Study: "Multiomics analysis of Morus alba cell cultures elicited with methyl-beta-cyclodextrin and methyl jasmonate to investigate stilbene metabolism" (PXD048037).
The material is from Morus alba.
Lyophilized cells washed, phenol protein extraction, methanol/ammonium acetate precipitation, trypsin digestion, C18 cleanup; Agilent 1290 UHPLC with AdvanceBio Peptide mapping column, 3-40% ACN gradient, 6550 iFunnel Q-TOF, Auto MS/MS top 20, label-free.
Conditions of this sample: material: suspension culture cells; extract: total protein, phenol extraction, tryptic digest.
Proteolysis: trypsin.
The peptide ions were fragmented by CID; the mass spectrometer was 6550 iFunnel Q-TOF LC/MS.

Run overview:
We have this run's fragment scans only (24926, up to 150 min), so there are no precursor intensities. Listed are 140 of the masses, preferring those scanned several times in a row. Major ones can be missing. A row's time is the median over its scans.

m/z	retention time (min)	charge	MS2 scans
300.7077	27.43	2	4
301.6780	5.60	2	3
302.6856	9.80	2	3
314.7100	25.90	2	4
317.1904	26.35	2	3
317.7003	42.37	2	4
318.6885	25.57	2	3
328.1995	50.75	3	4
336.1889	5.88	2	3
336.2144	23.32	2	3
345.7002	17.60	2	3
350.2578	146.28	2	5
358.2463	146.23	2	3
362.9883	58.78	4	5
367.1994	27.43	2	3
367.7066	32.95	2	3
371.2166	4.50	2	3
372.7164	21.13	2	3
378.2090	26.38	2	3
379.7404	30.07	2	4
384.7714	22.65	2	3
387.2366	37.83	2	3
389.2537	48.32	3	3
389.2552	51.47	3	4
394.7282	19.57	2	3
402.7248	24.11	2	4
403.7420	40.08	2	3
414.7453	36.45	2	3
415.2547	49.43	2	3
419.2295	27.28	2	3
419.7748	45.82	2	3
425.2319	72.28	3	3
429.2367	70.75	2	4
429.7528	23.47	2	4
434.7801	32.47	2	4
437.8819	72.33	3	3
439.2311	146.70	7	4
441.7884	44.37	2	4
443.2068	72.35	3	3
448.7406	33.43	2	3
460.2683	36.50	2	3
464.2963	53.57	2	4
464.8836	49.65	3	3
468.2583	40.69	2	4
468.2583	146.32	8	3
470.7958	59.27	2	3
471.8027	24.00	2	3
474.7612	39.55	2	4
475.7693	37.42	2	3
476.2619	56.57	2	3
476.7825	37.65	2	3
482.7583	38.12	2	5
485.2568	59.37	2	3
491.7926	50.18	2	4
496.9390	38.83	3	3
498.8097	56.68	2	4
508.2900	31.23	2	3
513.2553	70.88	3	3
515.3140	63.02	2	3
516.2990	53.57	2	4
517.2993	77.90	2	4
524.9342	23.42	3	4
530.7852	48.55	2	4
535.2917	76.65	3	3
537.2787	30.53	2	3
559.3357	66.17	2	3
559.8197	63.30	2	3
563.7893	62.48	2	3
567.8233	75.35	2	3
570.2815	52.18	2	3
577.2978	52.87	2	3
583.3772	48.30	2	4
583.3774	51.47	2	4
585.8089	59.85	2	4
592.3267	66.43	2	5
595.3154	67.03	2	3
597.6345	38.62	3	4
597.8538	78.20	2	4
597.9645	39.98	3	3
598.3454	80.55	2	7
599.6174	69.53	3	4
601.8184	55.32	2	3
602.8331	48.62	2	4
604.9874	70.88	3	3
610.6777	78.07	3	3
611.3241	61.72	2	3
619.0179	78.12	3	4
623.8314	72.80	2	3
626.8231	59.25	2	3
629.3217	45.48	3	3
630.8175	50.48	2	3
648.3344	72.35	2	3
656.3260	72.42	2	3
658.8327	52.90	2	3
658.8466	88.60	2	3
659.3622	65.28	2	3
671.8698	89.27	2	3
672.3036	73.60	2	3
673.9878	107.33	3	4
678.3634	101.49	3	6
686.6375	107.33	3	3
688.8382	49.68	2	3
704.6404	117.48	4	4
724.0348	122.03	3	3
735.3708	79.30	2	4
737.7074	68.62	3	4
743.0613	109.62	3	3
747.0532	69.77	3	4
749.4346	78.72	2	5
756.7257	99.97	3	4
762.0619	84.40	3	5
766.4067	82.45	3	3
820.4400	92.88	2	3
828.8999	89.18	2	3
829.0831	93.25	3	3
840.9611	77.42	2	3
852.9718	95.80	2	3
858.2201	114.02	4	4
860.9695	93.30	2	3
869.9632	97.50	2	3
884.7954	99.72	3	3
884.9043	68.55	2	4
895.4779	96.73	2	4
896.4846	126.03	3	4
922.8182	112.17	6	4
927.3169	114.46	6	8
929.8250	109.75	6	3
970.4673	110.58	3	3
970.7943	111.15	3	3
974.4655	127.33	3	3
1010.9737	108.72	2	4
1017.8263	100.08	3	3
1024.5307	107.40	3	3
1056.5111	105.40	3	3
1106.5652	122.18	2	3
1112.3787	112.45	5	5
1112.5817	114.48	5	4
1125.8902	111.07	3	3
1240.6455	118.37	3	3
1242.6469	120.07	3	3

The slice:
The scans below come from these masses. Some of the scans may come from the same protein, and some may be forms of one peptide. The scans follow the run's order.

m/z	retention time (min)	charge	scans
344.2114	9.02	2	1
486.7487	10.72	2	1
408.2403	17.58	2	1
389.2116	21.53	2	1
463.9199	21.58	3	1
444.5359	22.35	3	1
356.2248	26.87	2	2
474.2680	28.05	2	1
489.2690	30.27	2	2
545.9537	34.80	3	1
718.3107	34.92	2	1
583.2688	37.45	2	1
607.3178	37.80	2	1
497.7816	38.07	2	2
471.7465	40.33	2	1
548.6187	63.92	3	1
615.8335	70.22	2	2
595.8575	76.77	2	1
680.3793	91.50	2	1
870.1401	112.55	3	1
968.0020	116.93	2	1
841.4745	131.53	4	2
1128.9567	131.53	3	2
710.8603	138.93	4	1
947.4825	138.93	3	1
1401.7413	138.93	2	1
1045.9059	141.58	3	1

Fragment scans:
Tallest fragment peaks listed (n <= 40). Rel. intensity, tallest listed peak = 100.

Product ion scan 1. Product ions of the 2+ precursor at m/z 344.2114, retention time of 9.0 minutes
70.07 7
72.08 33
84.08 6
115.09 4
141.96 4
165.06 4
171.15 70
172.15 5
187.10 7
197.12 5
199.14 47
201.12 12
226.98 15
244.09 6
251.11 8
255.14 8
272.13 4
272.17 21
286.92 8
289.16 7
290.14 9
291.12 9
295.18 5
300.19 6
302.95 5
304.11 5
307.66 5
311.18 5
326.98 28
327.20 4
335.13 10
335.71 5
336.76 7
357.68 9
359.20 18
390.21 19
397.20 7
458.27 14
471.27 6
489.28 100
Putative peptide: VVVTGGR [leaning]
From: Electron transfer flavoprotein alpha subunit C-terminal domain-containing protein (L484_000227, W9SFV2, Morus notabilis), if the peptide is right
Fragment annotation:
289.16	y(3)
390.21	y(4)
489.28	y(5)
199.14	b(2)
471.27	y(5)-H2O
171.15	a(2)
201.12	int(VT)
72.08	imm(V)

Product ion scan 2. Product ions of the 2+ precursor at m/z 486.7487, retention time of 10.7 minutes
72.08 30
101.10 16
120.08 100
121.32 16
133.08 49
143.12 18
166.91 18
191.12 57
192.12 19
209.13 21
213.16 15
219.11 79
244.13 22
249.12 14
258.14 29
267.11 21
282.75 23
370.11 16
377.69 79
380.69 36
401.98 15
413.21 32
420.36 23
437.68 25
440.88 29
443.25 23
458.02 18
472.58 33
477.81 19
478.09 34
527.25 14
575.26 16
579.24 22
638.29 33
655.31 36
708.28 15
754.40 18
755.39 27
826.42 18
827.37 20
Putative peptide: FAVQEHNK [fairly confident]
From: Cysteine proteinase inhibitor (L484_024003, W9RNY7, Morus notabilis)
Fragment annotation:
527.25	y(4)
655.31	y(5)
754.40	y(6)
377.69	y(6)++
413.21	y(7)++
219.11	b(2)
244.13	y(2)-NH3
638.29	y(5)-NH3
191.12	a(2)
72.08	imm(V)
120.08	imm(F)
192.12	a(2) isotope

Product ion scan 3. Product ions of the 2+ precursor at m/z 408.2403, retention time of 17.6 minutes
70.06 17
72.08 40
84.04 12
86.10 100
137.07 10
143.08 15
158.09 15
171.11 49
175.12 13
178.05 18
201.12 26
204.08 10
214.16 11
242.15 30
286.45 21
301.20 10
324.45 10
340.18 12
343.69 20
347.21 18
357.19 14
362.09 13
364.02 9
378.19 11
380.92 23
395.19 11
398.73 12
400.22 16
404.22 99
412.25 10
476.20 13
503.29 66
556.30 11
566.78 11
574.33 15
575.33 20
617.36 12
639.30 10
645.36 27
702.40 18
Putative peptide: LGAAVGATR [confident]
From: Electron transfer flavoprotein alpha subunit C-terminal domain-containing protein (L484_000227, W9SFV2, Morus notabilis)
Fragment annotation:
175.12	y(1)
347.21	y(3)
404.22	y(4)
503.29	y(5)
574.33	y(6)
645.36	y(7)
702.40	y(8)
171.11	b(2)
242.15	b(3)
412.25	b(5)
158.09	y(1)-NH3
214.16	a(3)
143.08	int(AA)
72.08	imm(V)
86.10	imm(L/I)

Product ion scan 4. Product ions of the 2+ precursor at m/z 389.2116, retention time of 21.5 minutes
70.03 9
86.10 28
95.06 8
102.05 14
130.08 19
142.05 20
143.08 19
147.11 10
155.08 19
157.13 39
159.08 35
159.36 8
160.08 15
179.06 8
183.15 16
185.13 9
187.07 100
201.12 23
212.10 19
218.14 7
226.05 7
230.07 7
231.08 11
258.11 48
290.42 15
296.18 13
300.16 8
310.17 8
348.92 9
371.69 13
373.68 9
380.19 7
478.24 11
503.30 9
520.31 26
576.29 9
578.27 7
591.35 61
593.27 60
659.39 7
Putative peptide: DAAPLYK [leaning]
From: Glutathione peroxidase (L484_024694, W9RT74, Morus notabilis), if the peptide is right
Fragment annotation:
147.11	y(1)
310.17	y(2)
520.31	y(4)
591.35	y(5)
296.18	y(5)++
187.07	b(2)
258.11	b(3)
159.08	a(2)
143.08	int(AA)
86.10	imm(L/I)

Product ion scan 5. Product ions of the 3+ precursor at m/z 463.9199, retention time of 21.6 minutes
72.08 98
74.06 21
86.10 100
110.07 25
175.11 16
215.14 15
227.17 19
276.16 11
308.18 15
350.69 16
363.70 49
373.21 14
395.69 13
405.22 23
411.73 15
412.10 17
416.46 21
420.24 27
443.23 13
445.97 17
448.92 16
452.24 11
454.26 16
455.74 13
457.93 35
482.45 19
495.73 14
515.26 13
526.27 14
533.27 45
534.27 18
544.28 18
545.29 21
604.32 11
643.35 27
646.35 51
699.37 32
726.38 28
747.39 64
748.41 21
Putative peptide: RASGATVTIQETR [confident]
From: Poly(RC)-binding protein 1 (L484_024555, W9RHP7, Morus notabilis)
Fragment annotation:
276.16	y(2)
405.22	y(3)
533.27	y(4)
646.35	y(5)
747.39	y(6)
443.23	b(5)
544.28	b(6)
643.35	b(7)
515.26	y(4)-H2O
526.27	b(6)-H2O
726.38	b(8)-H2O
363.70	b(8)-H2O++
420.24	b(9)-H2O++
215.14	int(TI)
373.21	int(ATVT)
72.08	imm(V)
74.06	imm(T)
86.10	imm(L/I)

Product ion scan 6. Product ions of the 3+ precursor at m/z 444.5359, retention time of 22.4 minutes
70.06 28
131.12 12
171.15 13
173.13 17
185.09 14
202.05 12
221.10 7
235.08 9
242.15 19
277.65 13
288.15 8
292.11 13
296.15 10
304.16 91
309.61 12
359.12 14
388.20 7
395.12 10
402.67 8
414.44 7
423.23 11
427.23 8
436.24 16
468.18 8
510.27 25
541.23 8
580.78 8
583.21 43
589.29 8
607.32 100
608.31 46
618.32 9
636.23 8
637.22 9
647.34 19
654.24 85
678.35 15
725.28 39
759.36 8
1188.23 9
Putative peptide: HTGDGDAAPSFTR [confident]
From: Cysteine proteinase inhibitor (L484_024003, W9RNY7, Morus notabilis)
Fragment annotation:
423.23	y(3)
510.27	y(4)
607.32	y(5)
304.16	y(5)++
678.35	y(6)
468.18	b(5)
583.21	b(6)
292.11	b(6)++
654.24	b(7)
725.28	b(8)
221.10	b(2)-H2O
636.23	b(7)-H2O
185.09	int(PS)
70.06	imm(P)

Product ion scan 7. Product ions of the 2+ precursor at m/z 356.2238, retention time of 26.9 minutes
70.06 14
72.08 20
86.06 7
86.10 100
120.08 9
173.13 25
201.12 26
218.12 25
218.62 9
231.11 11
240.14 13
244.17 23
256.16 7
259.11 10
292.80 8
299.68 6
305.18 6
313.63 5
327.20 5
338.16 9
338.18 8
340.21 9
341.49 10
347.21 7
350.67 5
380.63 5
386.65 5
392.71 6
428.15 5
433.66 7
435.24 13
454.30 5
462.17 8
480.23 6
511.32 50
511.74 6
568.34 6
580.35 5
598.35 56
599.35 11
Putative peptide: LSGPIPK [fairly confident]
From: DNA-damage-repair/toleration protein (L484_007962, W9R010, Morus notabilis)
Fragment annotation:
244.17	y(2)
454.30	y(4)
511.32	y(5)
256.16	y(5)++
598.35	y(6)
299.68	y(6)++
201.12	b(2)
580.35	y(6)-H2O
240.14	b(3)-H2O
173.13	a(2)
70.06	imm(P)
86.10	imm(L/I)

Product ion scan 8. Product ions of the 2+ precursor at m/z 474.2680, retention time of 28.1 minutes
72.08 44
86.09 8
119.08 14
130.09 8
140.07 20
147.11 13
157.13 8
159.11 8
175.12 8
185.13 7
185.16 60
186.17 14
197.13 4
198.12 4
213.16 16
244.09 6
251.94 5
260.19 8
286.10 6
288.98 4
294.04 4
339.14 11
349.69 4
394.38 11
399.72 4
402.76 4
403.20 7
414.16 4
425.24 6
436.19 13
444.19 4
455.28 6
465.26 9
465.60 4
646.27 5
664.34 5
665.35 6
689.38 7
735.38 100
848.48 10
Putative peptide: VIATDTSLK [fairly confident]
From: Putative methyltransferase (L484_005230, W9R8K0, Morus notabilis)
Fragment annotation:
147.11	y(1)
260.19	y(2)
664.34	y(6)
735.38	y(7)
848.48	y(8)
213.16	b(2)
185.16	a(2)
157.13	int(IA-CO)
185.13	int(IA)
72.08	imm(V)
86.09	imm(L/I)
186.17	a(2) isotope

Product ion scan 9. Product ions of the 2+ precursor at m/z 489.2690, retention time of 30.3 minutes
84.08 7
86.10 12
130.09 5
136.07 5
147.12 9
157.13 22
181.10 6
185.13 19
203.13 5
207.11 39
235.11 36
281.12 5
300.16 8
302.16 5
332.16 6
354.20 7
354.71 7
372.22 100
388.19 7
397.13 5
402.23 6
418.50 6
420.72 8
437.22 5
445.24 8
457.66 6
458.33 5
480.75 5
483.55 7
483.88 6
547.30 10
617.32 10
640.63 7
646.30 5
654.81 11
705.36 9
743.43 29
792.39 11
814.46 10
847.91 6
Putative peptide: YAPTTSPLK [fairly confident]
From: Glutathione peroxidase (L484_024694, W9RT74, Morus notabilis)
Fragment annotation:
147.12	y(1)
743.43	y(7)
372.22	y(7)++
814.46	y(8)
235.11	b(2)
332.16	b(3)
130.09	y(1)-NH3
207.11	a(2)
480.75	parent-NH3++
300.16	int(PTT)
84.08	imm(K-NH3)
86.10	imm(L/I)

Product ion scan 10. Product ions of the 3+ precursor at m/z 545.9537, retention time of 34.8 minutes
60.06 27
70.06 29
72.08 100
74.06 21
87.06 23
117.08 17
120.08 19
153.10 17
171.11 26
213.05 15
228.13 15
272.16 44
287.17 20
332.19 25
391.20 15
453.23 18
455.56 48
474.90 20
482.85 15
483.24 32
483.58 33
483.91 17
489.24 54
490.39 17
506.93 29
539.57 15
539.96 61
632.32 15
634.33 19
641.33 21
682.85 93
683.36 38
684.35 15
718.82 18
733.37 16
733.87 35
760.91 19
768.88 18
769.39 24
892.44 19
Putative peptide: VATPAQAQEVHSELR [fairly confident]
From: a variant or close relative of Triosephosphate isomerase, cytosolic (L484_010743, W9S728, Morus notabilis)
Fragment annotation:
641.33	y(5)
682.85	y(12)++
733.37	y(13)++
489.24	y(13)+++
768.88	y(14)++
171.11	b(2)
272.16	b(3)
153.10	b(2)-H2O
70.06	imm(P)
72.08	imm(V)
74.06	imm(T)
769.39	y(14)++ isotope

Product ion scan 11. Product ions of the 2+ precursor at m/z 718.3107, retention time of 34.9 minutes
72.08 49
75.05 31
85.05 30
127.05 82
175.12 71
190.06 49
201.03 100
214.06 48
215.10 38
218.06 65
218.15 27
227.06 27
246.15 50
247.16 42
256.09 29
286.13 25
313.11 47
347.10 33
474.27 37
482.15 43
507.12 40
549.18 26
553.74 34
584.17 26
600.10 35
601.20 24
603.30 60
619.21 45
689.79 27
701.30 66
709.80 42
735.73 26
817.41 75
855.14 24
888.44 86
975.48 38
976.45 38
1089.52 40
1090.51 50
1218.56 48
Putative peptide: GC[Carbamidomethyl]ENSADVEDLAR [confident]
From: Cysteine proteinase inhibitor (L484_024003, W9RNY7, Morus notabilis)
Fragment annotation:
246.15	y(2)
474.27	y(4)
603.30	y(5)
817.41	y(7)
888.44	y(8)
975.48	y(9)
1089.52	y(10)
1218.56	y(11)
689.79	y(12)++
218.06	b(2)
347.10	b(3)
619.21	b(6)
601.20	b(6)-H2O
190.06	a(2)
709.80	parent-NH3++
72.08	imm(V)

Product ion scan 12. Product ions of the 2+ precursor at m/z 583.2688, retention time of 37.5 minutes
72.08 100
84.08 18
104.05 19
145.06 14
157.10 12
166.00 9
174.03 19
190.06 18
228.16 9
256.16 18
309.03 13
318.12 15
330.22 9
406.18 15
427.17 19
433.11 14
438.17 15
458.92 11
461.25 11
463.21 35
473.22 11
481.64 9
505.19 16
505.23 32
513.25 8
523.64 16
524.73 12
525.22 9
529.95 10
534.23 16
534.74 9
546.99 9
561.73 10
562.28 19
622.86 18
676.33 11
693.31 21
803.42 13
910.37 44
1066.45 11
Putative peptide: VGVGC[Carbamidomethyl]MVGAC[Carbamidomethyl]R [confident]
From: mannitol dehydrogenase (L484_002334, W9R066, Morus notabilis)
Fragment annotation:
463.21	y(4)
562.28	y(5)
693.31	y(6)
427.17	y(7)++
910.37	y(8)
505.23	y(9)++
1066.45	y(10)
157.10	b(2)
256.16	b(3)
473.22	b(5)
318.12	y(2)-NH3
525.22	y(10)-NH3++
72.08	imm(V)
104.05	imm(M)

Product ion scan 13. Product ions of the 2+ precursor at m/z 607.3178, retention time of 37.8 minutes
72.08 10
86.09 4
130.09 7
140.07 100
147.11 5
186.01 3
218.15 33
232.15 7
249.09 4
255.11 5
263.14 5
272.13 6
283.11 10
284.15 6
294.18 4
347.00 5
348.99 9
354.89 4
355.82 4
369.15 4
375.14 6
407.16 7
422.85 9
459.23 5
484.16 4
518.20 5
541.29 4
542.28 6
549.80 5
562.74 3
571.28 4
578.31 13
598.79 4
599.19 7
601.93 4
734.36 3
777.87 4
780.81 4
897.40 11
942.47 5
Putative peptide: DRESFVYVAK [confident]
From: 14-3-3-like protein D (L484_004812, W9RKB8, Morus notabilis)
Fragment annotation:
218.15	y(2)
942.47	y(8)
549.80	y(9)++
272.13	b(2)
897.40	b(7)
130.09	y(1)-NH3
541.29	y(9)-NH3++
255.11	b(2)-NH3
598.79	parent-NH3++
72.08	imm(V)

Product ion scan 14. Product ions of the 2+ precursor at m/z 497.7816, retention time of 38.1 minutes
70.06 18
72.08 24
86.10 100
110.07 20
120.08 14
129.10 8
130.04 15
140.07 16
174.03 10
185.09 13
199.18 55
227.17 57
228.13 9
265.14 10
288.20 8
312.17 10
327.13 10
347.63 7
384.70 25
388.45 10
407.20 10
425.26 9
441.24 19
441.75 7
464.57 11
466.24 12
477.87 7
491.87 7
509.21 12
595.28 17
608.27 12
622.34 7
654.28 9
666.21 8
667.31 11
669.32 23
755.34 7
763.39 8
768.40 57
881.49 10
Putative peptide: LIVDEHLR [fairly confident]
From: Apoptosis-inducing factor-A-like protein (L484_012596, W9QTD4, Morus notabilis)
Fragment annotation:
288.20	y(2)
425.26	y(3)
669.32	y(5)
768.40	y(6)
384.70	y(6)++
881.49	y(7)
441.24	y(7)++
227.17	b(2)
199.18	a(2)
72.08	imm(V)
86.10	imm(L/I)
110.07	imm(H)

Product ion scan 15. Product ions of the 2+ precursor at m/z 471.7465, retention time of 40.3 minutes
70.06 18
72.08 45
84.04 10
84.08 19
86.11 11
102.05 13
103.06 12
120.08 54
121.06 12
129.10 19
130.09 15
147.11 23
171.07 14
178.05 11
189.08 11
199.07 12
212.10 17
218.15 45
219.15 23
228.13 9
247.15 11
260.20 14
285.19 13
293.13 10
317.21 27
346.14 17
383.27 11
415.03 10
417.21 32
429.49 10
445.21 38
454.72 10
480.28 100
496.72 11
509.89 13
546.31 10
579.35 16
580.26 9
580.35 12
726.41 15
Putative peptide: ESFVYVAK [fairly confident]
From: 14-3-3-like protein D (L484_004812, W9RKB8, Morus notabilis)
Fragment annotation:
147.11	y(1)
218.15	y(2)
317.21	y(3)
480.28	y(4)
579.35	y(5)
726.41	y(6)
129.10	y(1)-H2O
130.09	y(1)-NH3
199.07	b(2)-H2O
346.14	b(3)-H2O
445.21	b(4)-H2O
102.05	a(1)
189.08	a(2)
72.08	imm(V)
84.04	imm(E-H2O)
84.08	imm(K-NH3)
120.08	imm(F)

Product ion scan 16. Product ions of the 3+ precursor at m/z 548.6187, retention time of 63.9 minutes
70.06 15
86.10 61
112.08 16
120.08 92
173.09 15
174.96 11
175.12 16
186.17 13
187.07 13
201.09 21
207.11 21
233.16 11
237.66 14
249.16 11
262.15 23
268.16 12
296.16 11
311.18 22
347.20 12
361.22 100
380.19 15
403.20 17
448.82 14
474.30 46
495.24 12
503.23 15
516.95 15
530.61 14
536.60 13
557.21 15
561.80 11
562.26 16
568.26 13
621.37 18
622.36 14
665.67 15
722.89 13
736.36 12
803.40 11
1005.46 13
Putative peptide: EAIEHLGADSFLVSR [fairly confident]
From: mannitol dehydrogenase (L484_002334, W9R066, Morus notabilis)
Fragment annotation:
175.12	y(1)
262.15	y(2)
361.22	y(3)
474.30	y(4)
237.66	y(4)++
621.37	y(5)
311.18	y(5)++
201.09	b(2)
403.20	y(7)-H2O++
296.16	b(3)-H2O
562.26	b(5)-H2O
803.40	b(8)-H2O
1005.46	b(10)-H2O
503.23	b(10)-H2O++
173.09	a(2)
187.07	int(AD)
380.19	int(IEH)
86.10	imm(L/I)
120.08	imm(F)

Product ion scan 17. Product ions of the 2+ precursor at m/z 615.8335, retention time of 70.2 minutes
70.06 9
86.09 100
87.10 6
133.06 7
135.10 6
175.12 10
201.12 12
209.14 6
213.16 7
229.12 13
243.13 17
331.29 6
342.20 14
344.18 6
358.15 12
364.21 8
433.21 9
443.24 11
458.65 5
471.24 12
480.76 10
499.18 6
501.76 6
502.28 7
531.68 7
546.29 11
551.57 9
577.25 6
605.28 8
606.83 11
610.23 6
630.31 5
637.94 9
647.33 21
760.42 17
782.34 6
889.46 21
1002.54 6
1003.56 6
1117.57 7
Putative peptide: LDLELTVE[Methyl]ER [tentative]; or LDLELTVEE[Methyl]R [tentative]
Localization is not certain.
From: 14-3-3-like protein D (L484_004812, W9RKB8, Morus notabilis)
Fragment annotation (top candidate):
175.12	y(1)
546.29	y(4)
647.33	y(5)
760.42	y(6)
889.46	y(7)
1002.54	y(8)
1117.57	y(9)
229.12	b(2)
342.20	b(3)
471.24	b(4)
630.31	y(5)-NH3
201.12	a(2)
606.83	parent-H2O++
344.18	int(ELT)
86.09	imm(L/I)
87.10	imm(L/I) isotope

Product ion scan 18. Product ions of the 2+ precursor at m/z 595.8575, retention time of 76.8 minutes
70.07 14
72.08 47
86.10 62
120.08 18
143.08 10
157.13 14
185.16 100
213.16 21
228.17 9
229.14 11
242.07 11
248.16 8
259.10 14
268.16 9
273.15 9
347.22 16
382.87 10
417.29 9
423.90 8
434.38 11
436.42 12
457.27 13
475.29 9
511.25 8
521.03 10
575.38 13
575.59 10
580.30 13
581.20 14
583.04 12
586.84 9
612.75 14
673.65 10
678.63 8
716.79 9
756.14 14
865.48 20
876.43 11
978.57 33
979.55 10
Putative peptide: LVINYLQSLK [fairly confident]
From: FKBP12-interacting protein of 37 kDa (L484_014565, W9RIB6, Morus notabilis)
Fragment annotation:
347.22	y(3)
475.29	y(4)
865.48	y(7)
978.57	y(8)
457.27	y(4)-H2O
185.16	a(2)
72.08	imm(V)
86.10	imm(L/I)

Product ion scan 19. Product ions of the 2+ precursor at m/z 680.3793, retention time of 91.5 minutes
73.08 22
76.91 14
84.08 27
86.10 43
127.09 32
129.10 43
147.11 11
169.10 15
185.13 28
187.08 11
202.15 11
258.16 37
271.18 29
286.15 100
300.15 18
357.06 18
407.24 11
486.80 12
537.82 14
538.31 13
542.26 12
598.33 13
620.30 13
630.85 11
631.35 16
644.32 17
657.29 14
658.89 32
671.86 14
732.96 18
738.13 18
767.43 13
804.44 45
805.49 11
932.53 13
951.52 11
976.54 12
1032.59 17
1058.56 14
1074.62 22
Putative peptide: none found

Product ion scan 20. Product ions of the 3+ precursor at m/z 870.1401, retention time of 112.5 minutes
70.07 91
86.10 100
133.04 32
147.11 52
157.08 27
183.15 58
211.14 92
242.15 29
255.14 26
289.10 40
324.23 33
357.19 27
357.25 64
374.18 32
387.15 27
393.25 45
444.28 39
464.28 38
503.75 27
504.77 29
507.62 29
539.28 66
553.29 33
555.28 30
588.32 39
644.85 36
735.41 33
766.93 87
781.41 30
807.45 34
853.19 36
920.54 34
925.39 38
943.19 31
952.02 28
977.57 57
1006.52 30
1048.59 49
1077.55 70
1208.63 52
Putative peptide: IPDNLPLDAGAPLLC[Carbamidomethyl]AGITVYSPLK [confident]
From: mannitol dehydrogenase (L484_002334, W9R066, Morus notabilis)
Fragment annotation:
147.11	y(1)
357.25	y(3)
444.28	y(4)
807.45	y(7)
920.54	y(8)
977.57	y(9)
1048.59	y(10)
1208.63	y(11)
211.14	b(2)
553.29	b(5)
1006.52	b(10)
1077.55	b(11)
183.15	a(2)
242.15	int(AGI)
324.23	int(LPL)
70.07	imm(P)
86.10	imm(L/I)
133.04	imm(C(cam))

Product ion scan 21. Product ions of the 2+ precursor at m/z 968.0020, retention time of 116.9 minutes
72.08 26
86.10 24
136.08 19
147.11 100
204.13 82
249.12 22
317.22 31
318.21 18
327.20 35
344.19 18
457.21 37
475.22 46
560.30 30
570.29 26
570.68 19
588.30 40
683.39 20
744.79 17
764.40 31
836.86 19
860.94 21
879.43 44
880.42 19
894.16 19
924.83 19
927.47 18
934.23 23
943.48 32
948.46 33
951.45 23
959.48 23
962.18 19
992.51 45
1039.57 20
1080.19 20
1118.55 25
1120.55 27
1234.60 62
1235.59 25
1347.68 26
Putative peptide: TLMELLNQLDGFDQLGK [confident]
From: 26S protease regulatory subunit S10B-B-like protein (L484_000876, W9S5D2, Morus notabilis)
Fragment annotation:
147.11	y(1)
204.13	y(2)
317.22	y(3)
560.30	y(5)
764.40	y(7)
879.43	y(8)
992.51	y(9)
1120.55	y(10)
1234.60	y(11)
1347.68	y(12)
860.94	y(15)++
475.22	b(4)
588.30	b(5)
943.48	b(8)
457.21	b(4)-H2O
570.29	b(5)-H2O
959.48	parent-NH3++
86.10	imm(L/I)

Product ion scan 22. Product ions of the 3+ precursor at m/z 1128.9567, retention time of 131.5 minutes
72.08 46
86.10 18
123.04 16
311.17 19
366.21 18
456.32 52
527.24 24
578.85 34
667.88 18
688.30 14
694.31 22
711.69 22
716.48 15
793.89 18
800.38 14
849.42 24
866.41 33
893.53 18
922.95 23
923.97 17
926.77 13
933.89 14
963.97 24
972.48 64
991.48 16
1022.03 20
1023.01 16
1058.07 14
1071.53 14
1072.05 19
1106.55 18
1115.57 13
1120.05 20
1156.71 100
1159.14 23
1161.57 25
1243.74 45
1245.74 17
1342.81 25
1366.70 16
Putative peptide: IVNTLNEGQVPSQDVVEVVVSPPFVFLPLVK + a sodium ion in place of a proton (+21.982 Da) (site open) [tentative]
From: Triosephosphate isomerase, cytosolic (L484_010743, W9S728, Morus notabilis), if the peptide is right
Fragment annotation:
456.32	y(4)
1156.71	y(10)
578.85	y(10)++
1243.74	y(11)
1342.81	y(12)
991.48	b(9)
86.10	imm(L/I)

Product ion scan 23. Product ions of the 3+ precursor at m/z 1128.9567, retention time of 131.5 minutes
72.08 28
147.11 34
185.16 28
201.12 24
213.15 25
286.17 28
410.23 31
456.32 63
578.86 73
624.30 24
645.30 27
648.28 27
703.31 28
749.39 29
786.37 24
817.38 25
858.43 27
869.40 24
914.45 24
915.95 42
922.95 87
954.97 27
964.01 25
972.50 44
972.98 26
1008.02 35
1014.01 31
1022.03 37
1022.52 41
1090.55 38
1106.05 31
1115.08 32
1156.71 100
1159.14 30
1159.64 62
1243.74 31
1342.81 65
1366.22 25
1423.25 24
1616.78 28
Putative peptide: IVNTLNEGQVPSQDVVEVVVSPPFVFLPLVK plus a sodium ion in place of a proton (+21.982 Da), site not determined [tentative]
From: Triosephosphate isomerase, cytosolic (L484_010743, W9S728, Morus notabilis), if the peptide is right
Fragment annotation:
456.32	y(4)
1156.71	y(10)
578.86	y(10)++
1243.74	y(11)
1342.81	y(12)
1090.55	b(10)
1616.78	b(15)
286.17	int(VVS)
72.08	imm(V)

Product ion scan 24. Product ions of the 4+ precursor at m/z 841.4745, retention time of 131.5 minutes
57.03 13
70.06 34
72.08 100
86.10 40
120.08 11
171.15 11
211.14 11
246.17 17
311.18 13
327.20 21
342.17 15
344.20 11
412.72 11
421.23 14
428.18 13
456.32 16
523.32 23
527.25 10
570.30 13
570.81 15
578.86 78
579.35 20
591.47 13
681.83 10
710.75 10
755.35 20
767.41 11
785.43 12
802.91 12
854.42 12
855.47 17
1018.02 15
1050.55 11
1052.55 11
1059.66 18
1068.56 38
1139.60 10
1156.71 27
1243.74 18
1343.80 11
Putative peptide: IVNTLNEGQVPSQDVVEVVVSPPFVFLPLVK [tentative]
From: Triosephosphate isomerase, cytosolic (L484_010743, W9S728, Morus notabilis), if the peptide is right
Fragment annotation:
456.32	y(4)
1059.66	y(9)
1156.71	y(10)
578.86	y(10)++
1243.74	y(11)
327.20	b(3)
1068.56	b(10)
523.32	b(5)-H2O
1050.55	b(10)-H2O
211.14	int(LP)
344.20	int(PFV)
428.18	int(PSQD)
70.06	imm(P)
72.08	imm(V)
86.10	imm(L/I)
120.08	imm(F)

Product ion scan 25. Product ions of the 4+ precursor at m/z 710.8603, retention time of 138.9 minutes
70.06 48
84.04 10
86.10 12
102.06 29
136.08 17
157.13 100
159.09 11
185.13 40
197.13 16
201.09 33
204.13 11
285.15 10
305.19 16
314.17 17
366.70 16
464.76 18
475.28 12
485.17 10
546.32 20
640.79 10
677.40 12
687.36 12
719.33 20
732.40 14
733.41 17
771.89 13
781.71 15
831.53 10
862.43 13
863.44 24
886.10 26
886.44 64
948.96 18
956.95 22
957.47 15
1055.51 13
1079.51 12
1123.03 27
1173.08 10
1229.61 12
Putative peptide: AIAELVSDWTNVVLAYEPVWAIGTGK, carrying a calcium ion in place of two protons (+37.947 Da) at an undetermined site [tentative]
From: Triosephosphate isomerase, cytosolic (L484_010743, W9S728, Morus notabilis), if the peptide is right
Fragment annotation:
204.13	y(2)
475.28	y(5)
546.32	y(6)
732.40	y(7)
366.70	y(7)++
464.76	y(9)++
185.13	b(2)
157.13	a(2)
314.17	int(IAE)
70.06	imm(P)
84.04	imm(E-H2O)
86.10	imm(L/I)
102.06	imm(E)
136.08	imm(Y)
159.09	imm(W)

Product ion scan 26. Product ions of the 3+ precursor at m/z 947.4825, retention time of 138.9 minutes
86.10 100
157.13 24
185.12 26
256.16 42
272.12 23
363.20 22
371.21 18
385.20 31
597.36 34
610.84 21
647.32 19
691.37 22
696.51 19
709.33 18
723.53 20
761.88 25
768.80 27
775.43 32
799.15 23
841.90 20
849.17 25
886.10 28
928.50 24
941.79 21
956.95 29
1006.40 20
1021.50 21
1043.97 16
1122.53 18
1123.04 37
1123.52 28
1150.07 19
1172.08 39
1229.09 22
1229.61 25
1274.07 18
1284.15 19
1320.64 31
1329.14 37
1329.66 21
Putative peptide: no peptide assigned

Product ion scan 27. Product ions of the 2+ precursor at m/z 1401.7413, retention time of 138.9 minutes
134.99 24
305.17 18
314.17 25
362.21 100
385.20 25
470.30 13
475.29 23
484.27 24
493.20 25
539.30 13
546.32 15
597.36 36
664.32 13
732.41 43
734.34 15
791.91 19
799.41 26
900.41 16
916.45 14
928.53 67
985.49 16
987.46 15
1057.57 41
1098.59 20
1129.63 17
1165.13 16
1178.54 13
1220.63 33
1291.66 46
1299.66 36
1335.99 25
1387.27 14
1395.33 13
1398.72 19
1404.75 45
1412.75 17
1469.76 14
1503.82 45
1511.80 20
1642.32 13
Putative peptide: AIAELVSDWTNVVLAYEPVWAIGTGK [confident]
From: Triosephosphate isomerase, cytosolic (L484_010743, W9S728, Morus notabilis)
Fragment annotation:
362.21	y(4)
475.29	y(5)
546.32	y(6)
732.41	y(7)
928.53	y(9)
1057.57	y(10)
1220.63	y(11)
1291.66	y(12)
1404.75	y(13)
1503.82	y(14)
385.20	b(4)
597.36	b(6)
799.41	b(8)
985.49	b(9)
1299.66	b(12)
1398.72	b(13)
1511.80	b(14)
314.17	int(IAE)

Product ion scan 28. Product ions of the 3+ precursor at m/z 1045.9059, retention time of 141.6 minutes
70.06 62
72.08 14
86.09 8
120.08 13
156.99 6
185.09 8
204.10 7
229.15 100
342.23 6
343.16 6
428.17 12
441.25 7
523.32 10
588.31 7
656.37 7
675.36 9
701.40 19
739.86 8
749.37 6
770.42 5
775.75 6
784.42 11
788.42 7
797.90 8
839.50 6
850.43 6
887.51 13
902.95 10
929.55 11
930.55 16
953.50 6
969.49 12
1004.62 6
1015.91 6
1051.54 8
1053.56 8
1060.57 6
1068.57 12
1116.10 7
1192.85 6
Putative peptide: IVNTLNEGQVPSQDVVEVVVSPPFVFLPL [tentative]
From: Triosephosphate isomerase, cytosolic (L484_010743, W9S728, Morus notabilis), if the peptide is right
Fragment annotation:
229.15	y(2)
929.55	y(8)
784.42	b(7)
969.49	b(9)
1068.57	b(10)
523.32	b(5)-H2O
1051.54	b(10)-NH3
441.25	int(PPFV)
588.31	int(PPFVF)
701.40	int(PPFVFL)
70.06	imm(P)
72.08	imm(V)
120.08	imm(F)

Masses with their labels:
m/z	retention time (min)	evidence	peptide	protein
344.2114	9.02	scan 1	VVVTGGR (uncertain)	Electron transfer flavoprotein alpha subunit C-terminal domain-containing protein (W9SFV2), if the peptide is right
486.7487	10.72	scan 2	FAVQEHNK	Cysteine proteinase inhibitor (W9RNY7)
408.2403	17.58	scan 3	LGAAVGATR	Electron transfer flavoprotein alpha subunit C-terminal domain-containing protein (W9SFV2)
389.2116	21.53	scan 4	DAAPLYK (uncertain)	Glutathione peroxidase (W9RT74), if the peptide is right
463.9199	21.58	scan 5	RASGATVTIQETR	Poly(RC)-binding protein 1 (W9RHP7)
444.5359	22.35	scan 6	HTGDGDAAPSFTR	Cysteine proteinase inhibitor (W9RNY7)
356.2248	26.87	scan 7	LSGPIPK	DNA-damage-repair/toleration protein (W9R010)
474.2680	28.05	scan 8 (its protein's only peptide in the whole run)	VIATDTSLK	Putative methyltransferase (W9R8K0) (rests on one peptide)
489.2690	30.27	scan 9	YAPTTSPLK	Glutathione peroxidase (W9RT74)
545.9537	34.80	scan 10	VATPAQAQEVHSELR	a variant or close relative of Triosephosphate isomerase, cytosolic (W9S728)
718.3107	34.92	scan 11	GC[Carbamidomethyl]ENSADVEDLAR	Cysteine proteinase inhibitor (W9RNY7)
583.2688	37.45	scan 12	VGVGC[Carbamidomethyl]MVGAC[Carbamidomethyl]R	mannitol dehydrogenase (W9R066)
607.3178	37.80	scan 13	DRESFVYVAK	14-3-3-like protein D (W9RKB8)
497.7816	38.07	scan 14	LIVDEHLR	Apoptosis-inducing factor-A-like protein (W9QTD4)
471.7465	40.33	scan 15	ESFVYVAK	14-3-3-like protein D (W9RKB8)
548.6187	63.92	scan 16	EAIEHLGADSFLVSR	mannitol dehydrogenase (W9R066)
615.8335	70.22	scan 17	LDLELTVE[Methyl]ER (site uncertain)	14-3-3-like protein D (W9RKB8)
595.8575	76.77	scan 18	LVINYLQSLK	FKBP12-interacting protein of 37 kDa (W9RIB6)
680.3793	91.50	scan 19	no label	-
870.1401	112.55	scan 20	IPDNLPLDAGAPLLC[Carbamidomethyl]AGITVYSPLK	mannitol dehydrogenase (W9R066)
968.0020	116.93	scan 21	TLMELLNQLDGFDQLGK	26S protease regulatory subunit S10B-B-like protein (W9S5D2)
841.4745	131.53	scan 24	IVNTLNEGQVPSQDVVEVVVSPPFVFLPLVK (uncertain)	Triosephosphate isomerase, cytosolic (W9S728), if the peptide is right
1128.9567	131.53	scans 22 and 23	IVNTLNEGQVPSQDVVEVVVSPPFVFLPLVK with a sodium ion in place of a proton (+21.982 Da) (unlocalised) (only a guess)	Triosephosphate isomerase, cytosolic (W9S728), if the peptide is right
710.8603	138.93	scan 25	AIAELVSDWTNVVLAYEPVWAIGTGK + a calcium ion in place of two protons (+37.947 Da) (site open) (only a guess)	Triosephosphate isomerase, cytosolic (W9S728), if the peptide is right
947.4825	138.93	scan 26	no label	-
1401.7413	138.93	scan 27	AIAELVSDWTNVVLAYEPVWAIGTGK	Triosephosphate isomerase, cytosolic (W9S728)
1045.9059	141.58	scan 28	IVNTLNEGQVPSQDVVEVVVSPPFVFLPL (uncertain)	Triosephosphate isomerase, cytosolic (W9S728), if the peptide is right

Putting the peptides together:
- Scans 2, 6 and 11: 3 peptides of Cysteine proteinase inhibitor (L484_024003, W9RNY7, Morus notabilis). These scans cover residues 47-67 and 126-138 of its 239 residues.
- Scans 10 and 27: 2 peptides of Triosephosphate isomerase, cytosolic (L484_010743, W9S728, Morus notabilis) or of its close relatives. Scans 22, 23, 24, 25 and 28 may belong here too.
- Scans 12, 16 and 20: 3 peptides of mannitol dehydrogenase (L484_002334, W9R066, Morus notabilis). These scans cover residues 94-104, 152-176 and 222-236 of its 364 residues.
- Scans 13, 15 and 17: 3 peptides of 14-3-3-like protein D (L484_004812, W9RKB8, Morus notabilis). These scans cover residues 4-13 and 34-43 of its 644 residues.